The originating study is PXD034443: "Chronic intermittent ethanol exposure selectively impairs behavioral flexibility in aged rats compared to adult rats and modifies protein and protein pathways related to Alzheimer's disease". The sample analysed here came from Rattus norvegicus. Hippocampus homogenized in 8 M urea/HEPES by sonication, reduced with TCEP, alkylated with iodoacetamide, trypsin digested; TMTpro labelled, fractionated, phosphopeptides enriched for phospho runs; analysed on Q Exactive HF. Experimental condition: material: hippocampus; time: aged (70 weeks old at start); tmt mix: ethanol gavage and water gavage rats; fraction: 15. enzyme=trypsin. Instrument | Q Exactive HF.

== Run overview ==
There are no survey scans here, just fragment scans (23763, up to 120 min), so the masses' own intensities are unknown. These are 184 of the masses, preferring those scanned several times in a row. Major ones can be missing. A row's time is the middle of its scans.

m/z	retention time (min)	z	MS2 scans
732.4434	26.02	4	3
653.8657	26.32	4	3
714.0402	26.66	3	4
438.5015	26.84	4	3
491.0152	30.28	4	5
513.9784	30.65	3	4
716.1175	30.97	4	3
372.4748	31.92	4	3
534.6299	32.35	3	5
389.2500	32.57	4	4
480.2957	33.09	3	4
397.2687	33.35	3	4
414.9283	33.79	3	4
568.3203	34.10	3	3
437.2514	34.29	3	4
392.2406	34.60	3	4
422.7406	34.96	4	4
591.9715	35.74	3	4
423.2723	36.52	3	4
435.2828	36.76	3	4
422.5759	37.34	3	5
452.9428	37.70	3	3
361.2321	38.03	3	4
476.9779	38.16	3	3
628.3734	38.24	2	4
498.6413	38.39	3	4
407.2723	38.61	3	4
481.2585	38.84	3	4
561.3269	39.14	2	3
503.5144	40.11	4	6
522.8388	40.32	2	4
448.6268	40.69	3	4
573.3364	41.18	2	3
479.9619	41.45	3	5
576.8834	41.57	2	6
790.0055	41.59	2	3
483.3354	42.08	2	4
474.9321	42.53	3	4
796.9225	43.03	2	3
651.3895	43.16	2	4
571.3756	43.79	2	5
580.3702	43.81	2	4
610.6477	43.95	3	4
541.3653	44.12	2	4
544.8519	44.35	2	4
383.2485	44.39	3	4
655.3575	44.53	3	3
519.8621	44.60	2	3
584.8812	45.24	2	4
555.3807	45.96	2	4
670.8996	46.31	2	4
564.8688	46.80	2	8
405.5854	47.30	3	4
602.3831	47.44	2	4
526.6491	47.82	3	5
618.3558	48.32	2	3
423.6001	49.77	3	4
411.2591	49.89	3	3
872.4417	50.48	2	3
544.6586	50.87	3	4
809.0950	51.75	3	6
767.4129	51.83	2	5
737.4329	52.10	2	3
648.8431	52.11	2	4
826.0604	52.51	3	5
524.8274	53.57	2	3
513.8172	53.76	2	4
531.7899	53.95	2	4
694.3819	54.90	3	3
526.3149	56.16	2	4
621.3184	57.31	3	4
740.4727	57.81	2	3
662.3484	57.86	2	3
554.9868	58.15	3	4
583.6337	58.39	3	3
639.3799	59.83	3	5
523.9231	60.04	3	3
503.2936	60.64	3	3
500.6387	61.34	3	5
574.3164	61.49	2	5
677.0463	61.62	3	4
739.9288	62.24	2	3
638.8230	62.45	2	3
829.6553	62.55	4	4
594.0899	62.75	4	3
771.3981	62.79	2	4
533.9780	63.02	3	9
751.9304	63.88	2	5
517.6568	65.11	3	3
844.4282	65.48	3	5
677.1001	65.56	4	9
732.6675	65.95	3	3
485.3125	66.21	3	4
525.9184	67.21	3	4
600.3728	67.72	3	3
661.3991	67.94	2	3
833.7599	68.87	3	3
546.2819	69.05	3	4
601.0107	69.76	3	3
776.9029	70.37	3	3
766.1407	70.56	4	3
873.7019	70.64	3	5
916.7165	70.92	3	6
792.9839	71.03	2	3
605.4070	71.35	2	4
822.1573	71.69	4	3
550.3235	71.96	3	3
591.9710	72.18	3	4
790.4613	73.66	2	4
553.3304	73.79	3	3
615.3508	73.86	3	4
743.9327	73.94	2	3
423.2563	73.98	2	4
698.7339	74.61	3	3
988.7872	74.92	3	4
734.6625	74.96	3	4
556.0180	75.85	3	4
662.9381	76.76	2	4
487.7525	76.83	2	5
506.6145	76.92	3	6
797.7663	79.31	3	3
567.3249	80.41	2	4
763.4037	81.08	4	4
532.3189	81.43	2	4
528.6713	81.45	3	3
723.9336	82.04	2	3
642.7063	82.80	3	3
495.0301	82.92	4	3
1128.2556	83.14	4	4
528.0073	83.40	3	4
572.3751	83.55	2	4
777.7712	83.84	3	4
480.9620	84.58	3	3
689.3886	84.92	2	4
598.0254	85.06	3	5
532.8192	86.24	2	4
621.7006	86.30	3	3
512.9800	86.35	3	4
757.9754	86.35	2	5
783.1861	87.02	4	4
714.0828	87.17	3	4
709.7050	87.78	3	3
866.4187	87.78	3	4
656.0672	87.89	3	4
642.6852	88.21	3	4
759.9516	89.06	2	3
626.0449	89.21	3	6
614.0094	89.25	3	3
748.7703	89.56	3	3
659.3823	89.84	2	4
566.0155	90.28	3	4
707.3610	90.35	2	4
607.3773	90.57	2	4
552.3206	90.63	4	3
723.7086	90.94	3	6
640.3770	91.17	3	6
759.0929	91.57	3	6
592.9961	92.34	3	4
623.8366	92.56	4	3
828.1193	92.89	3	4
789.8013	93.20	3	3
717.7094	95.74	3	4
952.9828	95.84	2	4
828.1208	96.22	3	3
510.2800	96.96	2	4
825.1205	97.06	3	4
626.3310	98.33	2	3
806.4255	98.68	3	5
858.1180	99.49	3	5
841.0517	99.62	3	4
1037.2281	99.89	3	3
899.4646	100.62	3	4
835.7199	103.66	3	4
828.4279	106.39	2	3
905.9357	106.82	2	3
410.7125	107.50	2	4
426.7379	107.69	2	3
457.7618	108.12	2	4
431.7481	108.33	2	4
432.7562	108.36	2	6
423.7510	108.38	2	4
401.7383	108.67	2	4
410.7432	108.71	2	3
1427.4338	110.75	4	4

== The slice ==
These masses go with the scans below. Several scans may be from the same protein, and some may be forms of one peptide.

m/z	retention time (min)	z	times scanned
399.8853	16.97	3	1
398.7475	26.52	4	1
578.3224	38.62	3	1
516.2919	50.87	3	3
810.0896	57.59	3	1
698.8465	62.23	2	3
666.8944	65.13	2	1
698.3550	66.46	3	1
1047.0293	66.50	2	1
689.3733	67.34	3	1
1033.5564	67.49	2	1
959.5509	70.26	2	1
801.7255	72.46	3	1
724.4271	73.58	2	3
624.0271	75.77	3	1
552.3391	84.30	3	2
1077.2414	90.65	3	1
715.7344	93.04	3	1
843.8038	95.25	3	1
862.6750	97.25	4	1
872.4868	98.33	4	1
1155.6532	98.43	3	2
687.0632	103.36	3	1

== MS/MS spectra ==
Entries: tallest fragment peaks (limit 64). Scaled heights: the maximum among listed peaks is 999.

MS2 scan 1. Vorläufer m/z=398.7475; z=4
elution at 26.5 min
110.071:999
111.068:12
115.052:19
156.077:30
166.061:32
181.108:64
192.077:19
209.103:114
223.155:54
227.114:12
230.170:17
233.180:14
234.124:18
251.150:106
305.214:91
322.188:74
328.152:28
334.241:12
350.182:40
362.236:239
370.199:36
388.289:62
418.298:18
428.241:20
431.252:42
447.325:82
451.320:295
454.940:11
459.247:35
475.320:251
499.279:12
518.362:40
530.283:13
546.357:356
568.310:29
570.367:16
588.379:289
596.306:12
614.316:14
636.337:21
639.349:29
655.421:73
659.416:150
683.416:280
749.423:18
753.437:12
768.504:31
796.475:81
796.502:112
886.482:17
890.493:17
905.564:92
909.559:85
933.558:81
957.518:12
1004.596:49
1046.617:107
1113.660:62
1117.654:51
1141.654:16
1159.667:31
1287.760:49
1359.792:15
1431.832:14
What each peak is: 451.320 = y1 +K(tmtpro), 588.379 = y2 +H, 659.416 = y3 +A, 796.475 = y4 +H, 909.559 = y5 +L, 1046.617 = y6 +H, 1117.654 = y7 +A, 362.236 = b1 +(tmtpro)-G, 475.320 = b2 +L, 546.357 = b3 +A, 683.416 = b4 +H, 796.502 = b5 +L, 933.558 = b6 +H, 1004.596 = b7 +A, 1141.654 = b8 +H, 570.367 = y2-H2O, 334.241 = a1, 447.325 = a2, 518.362 = a3, 655.421 = a4, 768.504 = a5, 905.564 = a6, 1113.660 = a8, 181.108 = AH-CO internal, 209.103 = AH internal, 223.155 = HL-CO internal, 251.150 = HL internal, 322.188 = LAH internal, 459.247 = AHLH internal, 110.071 = Imm-H, 305.214 = cleaved tag
Possible sequences:
- (tmtpro)-GLAHLHAHK(tmtpro) - confident, 99%
Source protein: Misshapen-like kinase 1 (Mink1, F1LP90)

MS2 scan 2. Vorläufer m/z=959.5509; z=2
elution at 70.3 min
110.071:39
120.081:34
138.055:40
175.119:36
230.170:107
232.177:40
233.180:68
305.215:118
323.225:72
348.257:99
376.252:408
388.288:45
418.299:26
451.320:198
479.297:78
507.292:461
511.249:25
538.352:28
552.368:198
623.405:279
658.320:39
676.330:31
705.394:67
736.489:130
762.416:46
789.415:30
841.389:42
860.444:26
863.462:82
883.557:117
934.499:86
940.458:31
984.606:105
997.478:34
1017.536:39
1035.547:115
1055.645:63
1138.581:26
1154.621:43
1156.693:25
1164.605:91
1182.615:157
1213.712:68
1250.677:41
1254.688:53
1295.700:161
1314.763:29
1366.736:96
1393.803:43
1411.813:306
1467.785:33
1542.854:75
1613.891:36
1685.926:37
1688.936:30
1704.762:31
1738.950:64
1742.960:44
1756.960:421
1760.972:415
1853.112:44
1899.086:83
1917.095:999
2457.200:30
What each peak is: 451.320 = y1 +K(tmtpro), 552.368 = y2 +T, 623.405 = y3 +A, 736.489 = y4 +I, 883.557 = y5 +F, 984.606 = y6 +T, 1055.645 = y7 +A, 1156.693 = y8 +T, 1213.712 = y9 +G, 1314.763 = y10 +T, 1411.813 = y11 +P, 1542.854 = y12 +M, 376.252 = b1 +(tmtpro)-A, 507.292 = b2 +M, 705.394 = b4 +PT, 762.416 = b5 +G, 863.462 = b6 +T, 934.499 = b7 +A, 1035.547 = b8 +T, 1182.615 = b9 +F, 1295.700 = b10 +I, 1366.736 = b11 +A, 1467.785 = b12 +T, 1393.803 = y11-H2O, 1017.536 = b8-H2O, 1164.605 = b9-H2O, 348.257 = a1, 479.297 = a2, 1154.621 = a9, 120.081 = Imm-F, 305.215 = cleaved tag
Possible sequences:
- (tmtpro)-AMPTGTATFIATK(tmtpro) - confident, 99%
Source protein: Transforming growth factor, beta receptor associated protein 1 (Tgfbrap1, A0A0G2JV19)

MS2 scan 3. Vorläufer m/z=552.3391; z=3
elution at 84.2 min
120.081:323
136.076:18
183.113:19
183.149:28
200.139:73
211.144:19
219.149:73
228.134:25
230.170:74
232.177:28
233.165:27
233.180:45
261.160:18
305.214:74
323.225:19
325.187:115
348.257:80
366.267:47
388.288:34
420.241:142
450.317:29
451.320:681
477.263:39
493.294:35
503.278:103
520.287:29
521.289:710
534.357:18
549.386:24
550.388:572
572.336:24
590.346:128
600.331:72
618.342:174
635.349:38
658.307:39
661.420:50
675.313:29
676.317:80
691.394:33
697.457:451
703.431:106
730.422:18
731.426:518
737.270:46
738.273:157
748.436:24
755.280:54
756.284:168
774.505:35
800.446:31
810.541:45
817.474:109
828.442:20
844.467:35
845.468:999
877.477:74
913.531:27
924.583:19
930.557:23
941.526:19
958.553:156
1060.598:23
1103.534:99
What each peak is: 451.320 = y1 +K(tmtpro), 550.388 = y2 +V, 697.457 = y3 +F, 810.541 = y4 +I, 924.583 = y5 +N, 420.241 = b1 +(tmtpro)-D, 521.289 = b2 +T, 618.342 = b3 +P, 731.426 = b4 +L, 845.468 = b5 +N, 958.553 = b6 +I, 503.278 = b2-H2O, 600.331 = b3-H2O, 828.442 = b5-NH3, 941.526 = b6-NH3, 493.294 = a2, 590.346 = a3, 703.431 = a4, 817.474 = a5, 930.557 = a6, 183.149 = PL-CO internal, 200.139 = LN-CO internal, 211.144 = PL internal, 228.134 = LN internal, 233.165 = IF-CO internal, 261.160 = IF internal, 325.187 = PLN internal, 120.081 = Imm-F, 305.214 = cleaved tag
Possible sequences:
- (tmtpro)-DTPLNIFVK(tmtpro) - confident, 99%
Source protein: FRY like transcription coactivator (Fryl, D3ZQY4)

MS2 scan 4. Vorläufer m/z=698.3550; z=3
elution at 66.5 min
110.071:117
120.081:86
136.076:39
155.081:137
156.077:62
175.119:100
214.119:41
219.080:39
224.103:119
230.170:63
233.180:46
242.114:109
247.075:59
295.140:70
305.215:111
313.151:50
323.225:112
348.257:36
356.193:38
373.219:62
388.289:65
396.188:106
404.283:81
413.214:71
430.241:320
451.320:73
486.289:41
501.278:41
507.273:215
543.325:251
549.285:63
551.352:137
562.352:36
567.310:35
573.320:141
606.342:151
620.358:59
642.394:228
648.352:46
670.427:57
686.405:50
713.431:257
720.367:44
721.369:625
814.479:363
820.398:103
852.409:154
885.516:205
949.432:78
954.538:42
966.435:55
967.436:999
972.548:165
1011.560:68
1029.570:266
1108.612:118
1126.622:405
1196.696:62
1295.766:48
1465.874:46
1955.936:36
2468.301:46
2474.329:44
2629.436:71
What each peak is: 175.119 = y1 +R, 373.219 = y3 +PT, 430.241 = y4 +G, 543.325 = y5 +L, 642.394 = y6 +V, 713.431 = y7 +A, 814.479 = y8 +T, 885.516 = y9 +A, 972.548 = y10 +S, 1029.570 = y11 +G, 1126.622 = y12 +P, 507.273 = b2 +(tmtpro)-SD, 606.342 = b3 +V, 721.369 = b4 +D, 852.409 = b5 +M, 967.436 = b6 +D, 356.193 = y3-NH3, 413.214 = y4-NH3, 954.538 = y10-H2O, 1011.560 = y11-H2O, 1108.612 = y12-H2O, 949.432 = b6-H2O, 155.081 = PG internal, 219.080 = DM-CO internal, 224.103 = PGS-H2O internal, 242.114 = PGS internal, 247.075 = DM internal, 313.151 = PGSA internal, 305.215 = cleaved tag
Possible sequences:
- (tmtpro)-SDVDMDPGSATAVLGPTR - confident, 99%
Source protein: Rho guanine nucleotide exchange factor 1 (Arhgef1, A0A0G2JU01)

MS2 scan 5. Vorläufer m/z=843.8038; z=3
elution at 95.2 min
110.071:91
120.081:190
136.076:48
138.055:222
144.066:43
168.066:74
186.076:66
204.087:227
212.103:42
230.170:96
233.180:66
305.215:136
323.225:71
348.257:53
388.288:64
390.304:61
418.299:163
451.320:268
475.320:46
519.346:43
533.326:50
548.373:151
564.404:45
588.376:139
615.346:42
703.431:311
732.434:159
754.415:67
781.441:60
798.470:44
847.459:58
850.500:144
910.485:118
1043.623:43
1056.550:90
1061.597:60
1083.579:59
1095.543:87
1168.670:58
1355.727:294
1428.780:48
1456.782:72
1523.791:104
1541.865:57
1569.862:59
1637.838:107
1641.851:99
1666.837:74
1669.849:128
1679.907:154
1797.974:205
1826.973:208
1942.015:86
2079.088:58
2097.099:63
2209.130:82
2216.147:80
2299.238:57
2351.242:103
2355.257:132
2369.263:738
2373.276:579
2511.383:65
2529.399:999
What each peak is: -
Possible sequences: none found

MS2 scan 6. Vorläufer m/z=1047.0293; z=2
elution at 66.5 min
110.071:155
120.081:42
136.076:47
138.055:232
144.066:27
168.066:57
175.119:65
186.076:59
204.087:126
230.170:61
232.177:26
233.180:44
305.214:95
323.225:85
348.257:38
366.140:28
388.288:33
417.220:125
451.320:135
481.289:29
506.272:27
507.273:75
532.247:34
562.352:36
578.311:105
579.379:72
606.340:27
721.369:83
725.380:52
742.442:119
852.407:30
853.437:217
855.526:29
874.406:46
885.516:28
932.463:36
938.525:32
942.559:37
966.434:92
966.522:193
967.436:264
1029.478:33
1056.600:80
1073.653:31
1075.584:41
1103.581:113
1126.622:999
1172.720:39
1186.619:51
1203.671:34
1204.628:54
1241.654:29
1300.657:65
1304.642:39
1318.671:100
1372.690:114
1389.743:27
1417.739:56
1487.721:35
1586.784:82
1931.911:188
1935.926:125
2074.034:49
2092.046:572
Same neutral mass as scan 4, at another charge and at about the same time. Shared peaks include scan 4's b2, b3, b4, b5, b6, y1, y9 and y12.
What each peak is: 175.119 = y1 +R, 885.516 = y9, 1126.622 = y12 +PGS, 1241.654 = y13 +D, 1372.690 = y14 +M, 1487.721 = y15 +D, 1586.784 = y16 +V, 507.273 = b2 +(tmtpro)-SD, 606.340 = b3 +V, 721.369 = b4 +D, 852.407 = b5 +M, 967.436 = b6 +D, 305.214 = cleaved tag
Possible sequences:
- (tmtpro)-SDVDMDPGSATAVLGPTR - fairly confident, 90%
Source protein: Rho guanine nucleotide exchange factor 1 (Arhgef1, A0A0G2JU01)

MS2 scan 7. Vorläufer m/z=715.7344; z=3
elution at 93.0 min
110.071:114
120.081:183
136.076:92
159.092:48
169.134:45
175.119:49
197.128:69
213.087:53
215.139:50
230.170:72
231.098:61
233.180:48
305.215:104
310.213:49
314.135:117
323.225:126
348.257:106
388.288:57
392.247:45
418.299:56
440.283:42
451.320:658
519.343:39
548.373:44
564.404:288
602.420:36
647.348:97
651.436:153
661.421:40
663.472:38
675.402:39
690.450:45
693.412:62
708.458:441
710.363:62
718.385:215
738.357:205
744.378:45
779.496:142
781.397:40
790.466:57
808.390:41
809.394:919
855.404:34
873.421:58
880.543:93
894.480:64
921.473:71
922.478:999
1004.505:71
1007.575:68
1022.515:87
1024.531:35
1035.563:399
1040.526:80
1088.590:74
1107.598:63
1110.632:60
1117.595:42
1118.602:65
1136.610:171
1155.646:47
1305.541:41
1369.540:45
What each peak is: 451.320 = y1 +K(tmtpro), 564.404 = y2 +L, 651.436 = y3 +S, 708.458 = y4 +G, 779.496 = y5 +A, 880.543 = y6 +T, 1110.632 = y8 +TE, 392.247 = b1 +(tmtpro)-S, 738.357 = b3 +WC(cam), 809.394 = b4 +A, 922.478 = b5 +L, 1035.563 = b6 +I, 1136.610 = b7 +T, 690.450 = y4-H2O, 1118.602 = b7-H2O, 710.363 = a3, 781.397 = a4, 894.480 = a5, 197.128 = IT-H2O internal, 213.087 = TE-H2O internal, 215.139 = IT internal, 231.098 = TE internal, 159.092 = Imm-W, 305.215 = cleaved tag
Possible sequences:
- (tmtpro)-SWC(cam)ALITETAGSLK(tmtpro) - confident, 99%
Source protein: Rho guanine nucleotide exchange factor 1 (Arhgef1, A0A0G2JU01)

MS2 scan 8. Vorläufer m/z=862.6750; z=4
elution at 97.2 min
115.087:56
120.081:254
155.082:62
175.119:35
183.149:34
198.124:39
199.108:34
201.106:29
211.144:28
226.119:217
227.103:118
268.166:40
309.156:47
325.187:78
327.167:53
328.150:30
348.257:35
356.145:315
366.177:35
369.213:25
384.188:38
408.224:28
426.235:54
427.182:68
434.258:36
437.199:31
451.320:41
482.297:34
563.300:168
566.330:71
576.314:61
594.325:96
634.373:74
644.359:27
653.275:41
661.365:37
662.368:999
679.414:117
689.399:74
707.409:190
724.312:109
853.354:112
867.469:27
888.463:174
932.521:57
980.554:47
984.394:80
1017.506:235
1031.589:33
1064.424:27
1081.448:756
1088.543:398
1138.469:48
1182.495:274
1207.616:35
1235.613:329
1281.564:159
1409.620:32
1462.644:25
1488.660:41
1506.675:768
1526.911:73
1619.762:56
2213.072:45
What each peak is: 175.119 = y1 +R, 437.199 = y3 +MM, 653.275 = y5 +SE, 724.312 = y6 +A, 853.354 = y7 +E, 427.182 = y7++, 984.394 = y8 +M, 1081.448 = y9 +P, 1182.495 = y10 +T, 1281.564 = y11 +V, 1409.620 = y12 +Q, 1506.675 = y13 +P, 1619.762 = y14 +L, 2213.072 = y21, 434.258 = b1 +(tmtpro)-E, 563.300 = b2 +E, 662.368 = b3 +V, 888.463 = b5 +PE, 1017.506 = b6 +E, 1088.543 = b7 +A, 1235.613 = b8 +F, 1064.424 = y9-NH3, 1488.660 = y13-H2O, 644.359 = b3-H2O, 634.373 = a3, 1207.616 = a8, 155.082 = PG internal, 183.149 = PL-CO internal, 198.124 = PQ-CO internal, 199.108 = TP internal, 211.144 = PL internal, 226.119 = PQ internal, 227.103 = PE internal, 268.166 = GPL internal, 325.187 = PQV internal, 327.167 = PGAT internal, 356.145 = PEE internal, 369.213 = TGPL internal, 384.188 = PGATG internal, 426.235 = PQVT internal, 120.081 = Imm-F
Possible sequences:
- (tmtpro)-EEVPEEAFPGATGPLLPQVTPMEASEMMR - confident, 99%
Source protein: Bcl2-like 13 (Bcl2l13, A0A8I6ABQ2)

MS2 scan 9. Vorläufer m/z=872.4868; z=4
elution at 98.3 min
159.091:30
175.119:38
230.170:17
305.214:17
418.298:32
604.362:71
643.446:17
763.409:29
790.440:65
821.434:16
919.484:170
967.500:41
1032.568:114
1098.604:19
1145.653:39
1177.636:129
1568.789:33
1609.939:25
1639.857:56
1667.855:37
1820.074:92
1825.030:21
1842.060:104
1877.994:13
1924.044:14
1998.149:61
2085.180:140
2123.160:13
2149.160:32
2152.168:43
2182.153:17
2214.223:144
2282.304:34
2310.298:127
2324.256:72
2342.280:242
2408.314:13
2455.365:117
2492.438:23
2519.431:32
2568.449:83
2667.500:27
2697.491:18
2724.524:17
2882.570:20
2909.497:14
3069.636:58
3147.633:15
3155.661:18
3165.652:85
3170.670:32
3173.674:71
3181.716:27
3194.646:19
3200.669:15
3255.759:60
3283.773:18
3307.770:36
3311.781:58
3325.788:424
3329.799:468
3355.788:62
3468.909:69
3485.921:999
What each peak is: -
Possible sequences: no confident match

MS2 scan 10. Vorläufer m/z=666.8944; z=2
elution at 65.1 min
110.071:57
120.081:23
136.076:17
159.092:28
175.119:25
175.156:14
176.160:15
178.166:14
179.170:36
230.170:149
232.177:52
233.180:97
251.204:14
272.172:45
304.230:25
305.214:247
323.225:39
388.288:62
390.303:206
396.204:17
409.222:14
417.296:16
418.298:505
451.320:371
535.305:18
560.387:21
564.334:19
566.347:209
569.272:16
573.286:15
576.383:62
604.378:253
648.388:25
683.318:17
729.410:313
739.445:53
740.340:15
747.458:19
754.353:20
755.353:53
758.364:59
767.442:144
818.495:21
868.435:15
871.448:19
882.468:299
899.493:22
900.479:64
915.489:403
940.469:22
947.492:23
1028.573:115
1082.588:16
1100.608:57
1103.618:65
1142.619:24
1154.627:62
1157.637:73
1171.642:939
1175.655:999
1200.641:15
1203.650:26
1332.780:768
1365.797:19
What each peak is: -
Possible sequences: no peptide assigned

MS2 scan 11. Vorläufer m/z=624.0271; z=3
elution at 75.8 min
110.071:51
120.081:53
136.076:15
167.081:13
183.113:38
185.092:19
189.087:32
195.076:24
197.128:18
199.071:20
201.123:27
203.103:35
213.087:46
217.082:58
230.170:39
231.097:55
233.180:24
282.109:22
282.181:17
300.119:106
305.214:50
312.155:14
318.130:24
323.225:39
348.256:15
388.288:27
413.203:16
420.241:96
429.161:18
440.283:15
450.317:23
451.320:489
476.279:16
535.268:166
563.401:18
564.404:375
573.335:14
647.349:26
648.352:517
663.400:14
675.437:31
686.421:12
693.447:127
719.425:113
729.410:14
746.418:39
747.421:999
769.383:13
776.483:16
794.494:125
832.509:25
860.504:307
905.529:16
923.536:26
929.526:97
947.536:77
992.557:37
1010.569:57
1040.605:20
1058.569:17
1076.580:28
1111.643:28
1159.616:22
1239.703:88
What each peak is: 451.320 = y1 +K(tmtpro), 564.404 = y2 +L, 693.447 = y3 +E, 794.494 = y4 +T, 923.536 = y5 +E, 1010.569 = y6 +S, 420.241 = b1 +(tmtpro)-N(deam), 535.268 = b2 +D, 648.352 = b3 +L, 747.421 = b4 +V, 860.504 = b5 +I, 947.536 = b6 +S, 1076.580 = b7 +E, 675.437 = y3-H2O, 776.483 = y4-H2O, 905.529 = y5-H2O, 992.557 = y6-H2O, 729.410 = b4-H2O, 929.526 = b6-H2O, 1058.569 = b7-H2O, 1159.616 = b8-H2O, 719.425 = a4, 832.509 = a5, 183.113 = IS-H2O internal, 189.087 = SE-CO internal, 199.071 = SE-H2O internal, 201.123 = IS internal, 203.103 = ET-CO internal, 213.087 = ET-H2O internal, 217.082 = SE internal, 231.097 = ET internal, 300.119 = SET-H2O internal, 318.130 = SET internal, 305.214 = cleaved tag
Possible sequences:
- (tmtpro)-N(deam)DLVISETELK(tmtpro) - confident, 99%
Source protein: Adenylyl cyclase-associated protein 2 (Cap2, P52481)

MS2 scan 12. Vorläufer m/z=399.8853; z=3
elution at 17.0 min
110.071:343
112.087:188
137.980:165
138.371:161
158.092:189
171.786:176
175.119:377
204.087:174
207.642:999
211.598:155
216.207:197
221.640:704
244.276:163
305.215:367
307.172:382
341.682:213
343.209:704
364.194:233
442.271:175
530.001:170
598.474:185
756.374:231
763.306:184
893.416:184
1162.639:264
What each peak is: 175.119 = y1 +R, 343.209 = y3 +PA, 756.374 = y7, 442.271 = b1 +(tmtpro)-H, 221.640 = b1++, 307.172 = b3++ +GN, 364.194 = b4++ +N, 158.092 = y1-NH3, 110.071 = Imm-H, 112.087 = Imm-R-NH3, 305.215 = cleaved tag
Possible sequences:
- (tmtpro)-HGNNQPAR - fairly confident, 95%
Source protein: Abl interactor 1 (Abi1, Q9QZM5)

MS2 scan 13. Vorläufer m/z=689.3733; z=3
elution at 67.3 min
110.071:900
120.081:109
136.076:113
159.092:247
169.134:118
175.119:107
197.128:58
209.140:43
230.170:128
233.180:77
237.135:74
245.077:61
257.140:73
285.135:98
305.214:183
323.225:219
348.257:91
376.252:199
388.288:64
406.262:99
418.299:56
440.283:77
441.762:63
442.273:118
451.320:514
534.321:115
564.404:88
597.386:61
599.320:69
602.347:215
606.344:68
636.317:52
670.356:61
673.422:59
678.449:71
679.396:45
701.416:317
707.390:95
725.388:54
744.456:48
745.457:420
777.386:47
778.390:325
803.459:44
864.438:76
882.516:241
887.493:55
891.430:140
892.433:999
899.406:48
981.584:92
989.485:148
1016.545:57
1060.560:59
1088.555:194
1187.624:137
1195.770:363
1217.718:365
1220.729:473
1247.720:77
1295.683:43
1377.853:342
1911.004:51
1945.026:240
What each peak is: 451.320 = y1 +K(tmtpro), 564.404 = y2 +L, 678.449 = y3 +N, 376.252 = b1 +(tmtpro)-A, 602.347 = b3 +PE, 701.416 = b4 +V, 887.493 = b5 +W, 1016.545 = b6 +E, 348.257 = a1, 673.422 = a4, 159.092 = Imm-W, 305.214 = cleaved tag
Possible sequences:
- (tmtpro)-APEVWEDEQNLK(tmtpro) - confident, 99%
Source protein: Receptor-type tyrosine-protein phosphatase N2 (Ptprn2, Q63475)

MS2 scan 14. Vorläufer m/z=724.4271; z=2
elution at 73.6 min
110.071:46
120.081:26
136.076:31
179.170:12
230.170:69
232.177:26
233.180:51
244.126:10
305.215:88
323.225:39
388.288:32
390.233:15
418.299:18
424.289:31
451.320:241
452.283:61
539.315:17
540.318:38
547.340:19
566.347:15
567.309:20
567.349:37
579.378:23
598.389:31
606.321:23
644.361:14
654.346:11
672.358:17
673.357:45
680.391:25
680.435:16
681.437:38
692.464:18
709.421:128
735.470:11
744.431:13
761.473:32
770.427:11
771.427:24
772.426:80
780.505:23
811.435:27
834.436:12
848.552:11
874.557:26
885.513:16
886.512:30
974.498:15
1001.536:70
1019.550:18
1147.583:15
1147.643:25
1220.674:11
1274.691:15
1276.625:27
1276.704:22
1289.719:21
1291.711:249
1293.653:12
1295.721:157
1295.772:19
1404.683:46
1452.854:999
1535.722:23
What each peak is: -
Possible sequences: none found

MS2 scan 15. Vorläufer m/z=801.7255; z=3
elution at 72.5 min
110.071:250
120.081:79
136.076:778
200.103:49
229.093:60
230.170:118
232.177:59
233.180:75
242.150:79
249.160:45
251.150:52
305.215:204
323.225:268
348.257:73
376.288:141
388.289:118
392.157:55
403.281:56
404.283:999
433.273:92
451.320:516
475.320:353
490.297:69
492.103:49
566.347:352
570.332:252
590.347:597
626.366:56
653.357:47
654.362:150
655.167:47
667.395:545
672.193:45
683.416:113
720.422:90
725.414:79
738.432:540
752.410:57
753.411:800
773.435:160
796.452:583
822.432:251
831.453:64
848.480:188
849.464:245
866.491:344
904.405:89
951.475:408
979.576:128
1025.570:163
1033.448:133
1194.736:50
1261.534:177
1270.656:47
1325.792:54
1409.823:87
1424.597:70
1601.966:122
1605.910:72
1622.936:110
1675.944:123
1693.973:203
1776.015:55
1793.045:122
What each peak is: 451.320 = y1 +K(tmtpro), 566.347 = y2 +D, 667.395 = y3 +T, 738.432 = y4 +A, 866.491 = y5 +Q, 979.576 = y6 +I, 490.297 = y6++, 404.283 = b1 +(tmtpro)-V, 475.320 = b2 +A, 590.347 = b3 +D, 753.411 = b4 +Y, 904.405 = b5 +C(triox), 1033.448 = b6 +E, 1261.534 = b8 +NN, 1424.597 = b9 +Y, 720.422 = y4-H2O, 848.480 = y5-H2O, 849.464 = y5-NH3, 376.288 = a1, 725.414 = a4, 200.103 = QA internal, 229.093 = NN internal, 242.150 = IQ internal, 392.157 = NNY internal, 136.076 = Imm-Y, 305.215 = cleaved tag
Possible sequences:
- (tmtpro)-VADYC(triox)ENNYIQATDK(tmtpro) - fairly confident, 90%
Source protein: Abl interactor 1 (Abi1, Q9QZM5)

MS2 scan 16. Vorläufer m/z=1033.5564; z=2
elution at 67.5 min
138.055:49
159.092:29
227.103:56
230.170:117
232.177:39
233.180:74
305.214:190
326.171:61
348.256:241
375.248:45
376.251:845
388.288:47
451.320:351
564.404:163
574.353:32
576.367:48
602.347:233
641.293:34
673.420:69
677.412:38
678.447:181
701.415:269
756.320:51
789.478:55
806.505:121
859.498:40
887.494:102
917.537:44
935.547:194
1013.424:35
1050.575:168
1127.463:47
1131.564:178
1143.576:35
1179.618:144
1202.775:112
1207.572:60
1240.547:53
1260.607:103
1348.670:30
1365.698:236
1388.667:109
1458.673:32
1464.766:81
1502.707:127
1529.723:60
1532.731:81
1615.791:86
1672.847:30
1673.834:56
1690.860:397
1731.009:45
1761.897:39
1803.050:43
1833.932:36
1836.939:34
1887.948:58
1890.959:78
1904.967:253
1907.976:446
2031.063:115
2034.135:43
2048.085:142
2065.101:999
Same neutral mass as scan 13, in a different charge state and at about the same time. Recurring here: scan 13's b1, b3, b4, b5, y1, y2 and y3.
What each peak is: 451.320 = y1 +K(tmtpro), 564.404 = y2 +L, 678.447 = y3 +N, 806.505 = y4 +Q, 935.547 = y5 +E, 1050.575 = y6 +D, 1179.618 = y7 +E, 1365.698 = y8 +W, 1464.766 = y9 +V, 1690.860 = y11 +PE, 376.251 = b1 +(tmtpro)-A, 602.347 = b3 +PE, 701.415 = b4 +V, 887.494 = b5 +W, 1131.564 = b7 +ED, 1260.607 = b8 +E, 1388.667 = b9 +Q, 1502.707 = b10 +N, 1615.791 = b11 +L, 789.478 = y4-NH3, 917.537 = y5-H2O, 1348.670 = y8-NH3, 1672.847 = y11-H2O, 1673.834 = y11-NH3, 348.256 = a1, 574.353 = a3, 673.420 = a4, 859.498 = a5, 227.103 = PE internal, 326.171 = PEV internal, 641.293 = PEVWE internal, 756.320 = PEVWED internal, 159.092 = Imm-W, 305.214 = cleaved tag
Possible sequences:
- (tmtpro)-APEVWEDEQNLK(tmtpro) - confident, 99%
Source protein: Receptor-type tyrosine-protein phosphatase N2 (Ptprn2, Q63475)

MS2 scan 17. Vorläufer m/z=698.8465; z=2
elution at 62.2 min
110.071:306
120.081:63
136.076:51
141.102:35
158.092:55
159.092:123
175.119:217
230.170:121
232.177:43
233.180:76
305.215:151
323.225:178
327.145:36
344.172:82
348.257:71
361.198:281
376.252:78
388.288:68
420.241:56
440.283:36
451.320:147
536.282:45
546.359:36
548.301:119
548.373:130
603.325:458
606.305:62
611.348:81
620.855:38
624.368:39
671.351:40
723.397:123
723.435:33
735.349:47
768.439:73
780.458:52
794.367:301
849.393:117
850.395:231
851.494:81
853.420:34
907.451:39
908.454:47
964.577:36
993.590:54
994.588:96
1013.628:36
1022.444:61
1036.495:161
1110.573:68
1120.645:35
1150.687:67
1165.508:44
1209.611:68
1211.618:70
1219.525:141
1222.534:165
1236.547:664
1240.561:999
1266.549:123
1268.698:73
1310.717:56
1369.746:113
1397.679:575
What each peak is: 175.119 = y1 +R, 361.198 = y2 +W, 603.325 = y4 +LE, 849.393 = y6 +MD, 376.252 = b1 +(tmtpro)-A, 548.301 = b3 +GD, 794.367 = b5 +MD, 907.451 = b6 +L, 1036.495 = b7 +E, 158.092 = y1-NH3, 344.172 = y2-NH3, 348.257 = a1, 159.092 = Imm-W, 305.215 = cleaved tag
Possible sequences:
- (tmtpro)-AGDMDLEWR - confident, 99%
Source protein: Plexin-A1 (Plxna1, A0A8I6AGW9)

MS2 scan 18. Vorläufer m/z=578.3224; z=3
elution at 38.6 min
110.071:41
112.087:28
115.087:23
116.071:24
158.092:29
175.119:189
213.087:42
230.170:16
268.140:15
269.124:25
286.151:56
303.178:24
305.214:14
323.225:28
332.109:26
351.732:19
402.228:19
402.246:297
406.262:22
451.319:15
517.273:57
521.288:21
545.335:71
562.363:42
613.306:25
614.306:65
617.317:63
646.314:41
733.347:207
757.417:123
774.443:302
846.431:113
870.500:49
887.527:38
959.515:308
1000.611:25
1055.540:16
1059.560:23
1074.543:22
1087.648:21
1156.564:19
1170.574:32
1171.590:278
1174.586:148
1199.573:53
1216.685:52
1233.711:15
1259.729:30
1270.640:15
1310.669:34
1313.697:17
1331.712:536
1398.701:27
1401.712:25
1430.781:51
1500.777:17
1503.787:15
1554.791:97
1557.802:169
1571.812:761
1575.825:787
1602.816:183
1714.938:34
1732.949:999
What each peak is: 175.119 = y1 +R, 303.178 = y2 +Q, 402.246 = y3 +V, 517.273 = y4 +D, 646.314 = y5 +E, 733.347 = y6 +S, 846.431 = y7 +I, 959.515 = y8 +L, 1074.543 = y9 +D, 1171.590 = y10 +P, 406.262 = b1 +(tmtpro)-T, 562.363 = b2 +R, 774.443 = b4 +PD, 887.527 = b5 +L, 1000.611 = b6 +I, 1087.648 = b7 +S, 1216.685 = b8 +E, 1331.712 = b9 +D, 1430.781 = b10 +V, 158.092 = y1-NH3, 286.151 = y2-NH3, 1310.669 = y11-NH3, 545.335 = b2-NH3, 757.417 = b4-NH3, 870.500 = b5-NH3, 1313.697 = b9-H2O, 1732.949 = p, 213.087 = PD internal, 332.109 = SED internal, 112.087 = Imm-R-NH3, 305.214 = cleaved tag
Possible sequences:
- (tmtpro)-TRPDLISEDVQR - confident, 99%
Source protein: Rho guanine nucleotide exchange factor 1 (Arhgef1, A0A0G2JU01)

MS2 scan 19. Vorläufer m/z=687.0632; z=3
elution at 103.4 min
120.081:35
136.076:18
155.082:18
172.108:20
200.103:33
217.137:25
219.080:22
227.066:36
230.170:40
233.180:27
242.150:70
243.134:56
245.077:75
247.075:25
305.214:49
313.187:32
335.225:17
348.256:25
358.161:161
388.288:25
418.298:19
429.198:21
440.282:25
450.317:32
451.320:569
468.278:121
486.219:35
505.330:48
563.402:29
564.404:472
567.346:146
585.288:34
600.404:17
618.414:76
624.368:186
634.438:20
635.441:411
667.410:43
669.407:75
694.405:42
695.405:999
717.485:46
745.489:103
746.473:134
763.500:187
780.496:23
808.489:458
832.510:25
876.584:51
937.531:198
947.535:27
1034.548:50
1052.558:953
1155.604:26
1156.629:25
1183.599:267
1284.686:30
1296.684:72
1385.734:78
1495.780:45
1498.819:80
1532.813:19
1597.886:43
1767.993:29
What each peak is: 451.320 = y1 +K(tmtpro), 564.404 = y2 +L, 635.441 = y3 +A, 763.500 = y4 +Q, 876.584 = y5 +L, 468.278 = b1 +(tmtpro)-Y, 567.346 = b2 +V, 624.368 = b3 +G, 695.405 = b4 +A, 808.489 = b5 +L, 937.531 = b6 +E, 1052.558 = b7 +D, 1183.599 = b8 +M, 1296.684 = b9 +L, 1495.780 = b11 +QA, 618.414 = y3-NH3, 745.489 = y4-H2O, 746.473 = y4-NH3, 1034.548 = b7-H2O, 440.282 = a1, 667.410 = a4, 780.496 = a5, 1155.604 = a8, 172.108 = QA-CO internal, 200.103 = QA internal, 219.080 = DM-CO internal, 227.066 = ED-H2O internal, 242.150 = LQ internal, 243.134 = LE internal, 245.077 = ED internal, 247.075 = DM internal, 313.187 = LQA internal, 358.161 = LED internal, 429.198 = ALED internal, 136.076 = Imm-Y, 305.214 = cleaved tag
Possible sequences:
- (tmtpro)-YVGALEDMLQALK(tmtpro) - confident, 99%
Source protein: Vesicle transport protein USE1 (Use1, A0A8I6A1D9)

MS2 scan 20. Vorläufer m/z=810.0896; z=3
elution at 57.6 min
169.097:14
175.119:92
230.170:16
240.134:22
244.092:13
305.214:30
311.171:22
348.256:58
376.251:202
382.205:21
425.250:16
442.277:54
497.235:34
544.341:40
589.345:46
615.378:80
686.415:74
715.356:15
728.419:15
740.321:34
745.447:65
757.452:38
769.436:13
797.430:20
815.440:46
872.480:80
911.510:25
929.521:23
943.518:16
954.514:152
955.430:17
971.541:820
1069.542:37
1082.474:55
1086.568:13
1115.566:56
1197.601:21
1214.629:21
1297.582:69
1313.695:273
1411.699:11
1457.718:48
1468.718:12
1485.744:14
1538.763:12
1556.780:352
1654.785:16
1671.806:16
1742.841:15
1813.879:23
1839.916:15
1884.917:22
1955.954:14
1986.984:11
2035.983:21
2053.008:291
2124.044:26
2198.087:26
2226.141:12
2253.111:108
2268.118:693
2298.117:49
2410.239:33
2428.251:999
What each peak is: 175.119 = y1 +R, 442.277 = y4 +PGL, 589.345 = y5 +F, 745.447 = y6 +R, 971.541 = y8 +PE, 1086.568 = y9 +D, 1313.695 = y11 +VQ, 1485.744 = y13 +GD, 1556.780 = y14 +A, 1671.806 = y15 +D, 1742.841 = y16 +A, 1813.879 = y17 +A, 1884.917 = y18 +A, 1955.954 = y19 +A, 2053.008 = y20 +P, 376.251 = b1 +(tmtpro)-A, 544.341 = b3 +PA, 615.378 = b4 +A, 686.415 = b5 +A, 757.452 = b6 +A, 872.480 = b7 +D, 943.518 = b8 +A, 1115.566 = b10 +GD, 1214.629 = b11 +V, 1457.718 = b13 +QD, 1839.916 = b16 +PER, 1986.984 = b17 +F, 425.250 = y4-NH3, 728.419 = y6-NH3, 954.514 = y8-NH3, 1069.542 = y9-NH3, 1197.601 = y10-NH3, 1411.699 = y12-NH3, 1468.718 = y13-NH3, 1538.763 = y14-H2O, 1654.785 = y15-NH3, 2035.983 = y20-NH3, 2124.044 = b19-NH3, 348.256 = a1, 2428.251 = p, 169.097 = PA internal, 240.134 = PAA internal, 244.092 = QD internal, 311.171 = PAAA internal, 497.235 = PAAAAD internal, 305.214 = cleaved tag
Possible sequences:
- (tmtpro)-APAAAADAGDVQDPERFPGLR - confident, 99%
Source protein: Similar to human chromosome 1 open reading frame 198 (C19h1orf198, D3ZY47)

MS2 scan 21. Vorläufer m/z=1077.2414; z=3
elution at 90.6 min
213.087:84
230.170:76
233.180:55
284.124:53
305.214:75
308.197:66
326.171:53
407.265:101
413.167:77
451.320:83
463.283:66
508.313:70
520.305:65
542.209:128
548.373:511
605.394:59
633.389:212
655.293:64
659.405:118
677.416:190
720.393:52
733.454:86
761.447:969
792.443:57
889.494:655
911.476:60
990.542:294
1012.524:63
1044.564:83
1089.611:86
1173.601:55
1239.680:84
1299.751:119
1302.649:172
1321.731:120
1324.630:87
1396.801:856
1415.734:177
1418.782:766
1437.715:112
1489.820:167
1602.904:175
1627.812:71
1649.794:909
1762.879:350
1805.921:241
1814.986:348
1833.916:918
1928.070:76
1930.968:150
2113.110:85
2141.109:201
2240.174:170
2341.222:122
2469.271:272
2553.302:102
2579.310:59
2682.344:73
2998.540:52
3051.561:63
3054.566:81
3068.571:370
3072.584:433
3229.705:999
What each peak is: 451.320 = y1 +K(tmtpro), 548.373 = y2 +P, 677.416 = y3 +E, 792.443 = y4 +D, 889.494 = y5 +P, 990.542 = y6 +T, 1089.611 = y7 +V, 1299.751 = y9 +PL, 1396.801 = y10 +P, 1814.986 = y14, 1928.070 = y15 +L, 2469.271 = y20, 463.283 = b2 +(tmtpro)-GT, 520.305 = b3 +G, 633.389 = b4 +L, 761.447 = b5 +Q, 1044.564 = b8 +PGE, 1173.601 = b9 +E, 1302.649 = b10 +E, 1415.734 = b11 +L, 1649.794 = b13 +PD(na), 1762.879 = b14 +I, 1833.916 = b15 +A, 1930.968 = b16 +P, 2141.109 = b18 +PL, 2240.174 = b19 +V, 2341.222 = b20 +T, 2553.302 = b22 +PD, 2682.344 = b23 +E, 659.405 = y3-H2O, 2579.310 = y21-H2O, 605.394 = a4, 733.454 = a5, 1805.921 = a15, 2113.110 = a18, 3229.705 = p, 213.087 = PD internal, 284.124 = PGE internal, 308.197 = PPL internal, 407.265 = PPLV internal, 413.167 = PGEE internal, 508.313 = PPLVT internal, 542.209 = PGEEE internal, 655.293 = PGEEEL internal, 305.214 = cleaved tag
Possible sequences:
- (tmtpro)-GTGLQPGEEELPDIAPPLVTPDEPK(tmtpro) + a sodium ion in place of a proton (+21.982 Da) (site open) - fairly confident, 90%
Source protein: Ubiquitin carboxyl-terminal hydrolase (Usp5, A6ILL7)

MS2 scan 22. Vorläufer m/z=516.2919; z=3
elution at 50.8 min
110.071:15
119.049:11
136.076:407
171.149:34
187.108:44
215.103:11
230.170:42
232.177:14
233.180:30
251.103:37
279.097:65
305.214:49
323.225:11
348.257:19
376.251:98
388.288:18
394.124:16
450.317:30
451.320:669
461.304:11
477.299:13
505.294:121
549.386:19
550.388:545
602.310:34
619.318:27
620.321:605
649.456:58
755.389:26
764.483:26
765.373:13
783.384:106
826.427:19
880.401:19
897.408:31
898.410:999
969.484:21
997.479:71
What each peak is: 451.320 = y1 +K(tmtpro), 550.388 = y2 +V, 649.456 = y3 +V, 764.483 = y4 +D, 376.251 = b1 +(tmtpro)-A, 505.294 = b2 +E, 620.321 = b3 +D, 783.384 = b4 +Y, 898.410 = b5 +D, 997.479 = b6 +V, 602.310 = b3-H2O, 765.373 = b4-H2O, 880.401 = b5-H2O, 348.257 = a1, 477.299 = a2, 755.389 = a4, 969.484 = a6, 187.108 = DV-CO internal, 215.103 = DV internal, 251.103 = DY-CO internal, 279.097 = DY internal, 394.124 = DYD internal, 136.076 = Imm-Y, 305.214 = cleaved tag
Possible sequences:
- (tmtpro)-AEDYDVVK(tmtpro) - confident, 99%
Source protein: Rho-associated protein kinase 2 (Rock2, Q62868)

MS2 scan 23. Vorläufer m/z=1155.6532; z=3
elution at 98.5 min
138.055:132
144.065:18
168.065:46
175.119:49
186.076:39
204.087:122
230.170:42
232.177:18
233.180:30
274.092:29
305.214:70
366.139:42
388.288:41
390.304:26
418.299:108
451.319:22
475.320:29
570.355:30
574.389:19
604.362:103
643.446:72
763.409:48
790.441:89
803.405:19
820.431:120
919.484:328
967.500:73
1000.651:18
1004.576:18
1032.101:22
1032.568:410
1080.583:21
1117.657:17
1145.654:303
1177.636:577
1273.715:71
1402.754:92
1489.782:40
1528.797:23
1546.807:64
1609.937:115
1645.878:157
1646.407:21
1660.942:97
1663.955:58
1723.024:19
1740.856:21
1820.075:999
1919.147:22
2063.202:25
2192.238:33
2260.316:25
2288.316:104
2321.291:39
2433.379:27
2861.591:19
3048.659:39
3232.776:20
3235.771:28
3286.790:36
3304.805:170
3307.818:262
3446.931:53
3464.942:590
What each peak is: 175.119 = y1 +R, 763.409 = y7, 820.431 = y8 +G, 967.500 = y9 +F, 1080.583 = y10 +L, 1177.636 = y11 +P, 1609.937 = y12 +K(tmtpro), 1723.024 = y13 +L, 1820.075 = y14 +P, 1919.147 = y15 +V, 2063.202 = y17 +SG, 1032.101 = y17++, 2192.238 = y18 +E, 2433.379 = y20 +IQ, 2861.591 = y23 +WEL, 418.299 = b1 +(tmtpro)-I, 475.320 = b2 +G, 604.362 = b3 +E, 790.441 = b4 +W, 919.484 = b5 +E, 1032.568 = b6 +L, 1145.654 = b7 +I, 1273.715 = b8 +Q, 1402.754 = b9 +E, 1489.782 = b10 +S, 1546.807 = b11 +G, 1645.878 = b12 +V, 2288.316 = b15 +PLK(tmtpro), 803.405 = y8-NH3, 1528.797 = b11-H2O, 390.304 = a1, 1004.576 = a6, 1117.657 = a7, 2260.316 = a15, 3464.942 = p, 643.446 = PLK(tmtpro) internal, 1000.651 = PLK(tmtpro)PLF internal, 305.214 = cleaved tag
Possible sequences:
- (tmtpro)-IGEWELIQESGVPLK(tmtpro)PLFGPGYTGIR - confident, 99%
Source protein: Ubiquitin carboxyl-terminal hydrolase (Usp5, A6ILL7)

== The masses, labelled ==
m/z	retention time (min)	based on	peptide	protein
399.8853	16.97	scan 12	(tmtpro)-HGNNQPAR	Abi1
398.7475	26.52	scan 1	(tmtpro)-GLAHLHAHK(tmtpro)	Mink1
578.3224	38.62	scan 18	(tmtpro)-TRPDLISEDVQR	Arhgef1
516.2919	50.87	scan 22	(tmtpro)-AEDYDVVK(tmtpro)	Rock2
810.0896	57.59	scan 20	(tmtpro)-APAAAADAGDVQDPERFPGLR	C19h1orf198
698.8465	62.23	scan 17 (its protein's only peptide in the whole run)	(tmtpro)-AGDMDLEWR	Plxna1 (rests on one peptide)
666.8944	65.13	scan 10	no label	-
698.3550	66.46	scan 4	(tmtpro)-SDVDMDPGSATAVLGPTR	Arhgef1
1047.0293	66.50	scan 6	(tmtpro)-SDVDMDPGSATAVLGPTR	Arhgef1
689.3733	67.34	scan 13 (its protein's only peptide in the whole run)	(tmtpro)-APEVWEDEQNLK(tmtpro)	Ptprn2 (rests on one peptide)
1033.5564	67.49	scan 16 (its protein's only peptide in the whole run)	(tmtpro)-APEVWEDEQNLK(tmtpro)	Ptprn2 (rests on one peptide)
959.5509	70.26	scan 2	(tmtpro)-AMPTGTATFIATK(tmtpro)	Tgfbrap1
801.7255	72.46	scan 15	(tmtpro)-VADYC(triox)ENNYIQATDK(tmtpro)	Abi1
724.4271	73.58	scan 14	no label	-
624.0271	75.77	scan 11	(tmtpro)-N(deam)DLVISETELK(tmtpro)	Cap2
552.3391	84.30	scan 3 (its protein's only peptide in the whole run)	(tmtpro)-DTPLNIFVK(tmtpro)	Fryl (rests on one peptide)
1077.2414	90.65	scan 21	(tmtpro)-GTGLQPGEEELPDIAPPLVTPDEPK(tmtpro), carrying a sodium ion in place of a proton (+21.982 Da) at an undetermined site	Usp5
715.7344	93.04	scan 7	(tmtpro)-SWC(cam)ALITETAGSLK(tmtpro)	Arhgef1
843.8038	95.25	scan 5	no label	-
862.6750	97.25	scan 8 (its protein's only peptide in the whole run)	(tmtpro)-EEVPEEAFPGATGPLLPQVTPMEASEMMR	Bcl2l13 (rests on one peptide)
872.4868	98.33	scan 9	no label	-
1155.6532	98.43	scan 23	(tmtpro)-IGEWELIQESGVPLK(tmtpro)PLFGPGYTGIR	Usp5
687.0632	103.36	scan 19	(tmtpro)-YVGALEDMLQALK(tmtpro)	Use1

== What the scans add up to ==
- Scans 4, 6, 7 and 18: 3 peptides of Rho guanine nucleotide exchange factor 1 (Arhgef1, A0A0G2JU01). These scans cover residues 123-134, 412-429 and 808-821 of its 979 residues.
- Scans 12 and 15: 2 peptides of Abl interactor 1 (Abi1, Q9QZM5). These scans cover residues 29-43 and 155-162 of its 476 residues.
- Scans 21 and 23: 2 peptides of Ubiquitin carboxyl-terminal hydrolase (Usp5, A6ILL7). These scans cover residues 304-329 and 604-628 of its 858 residues.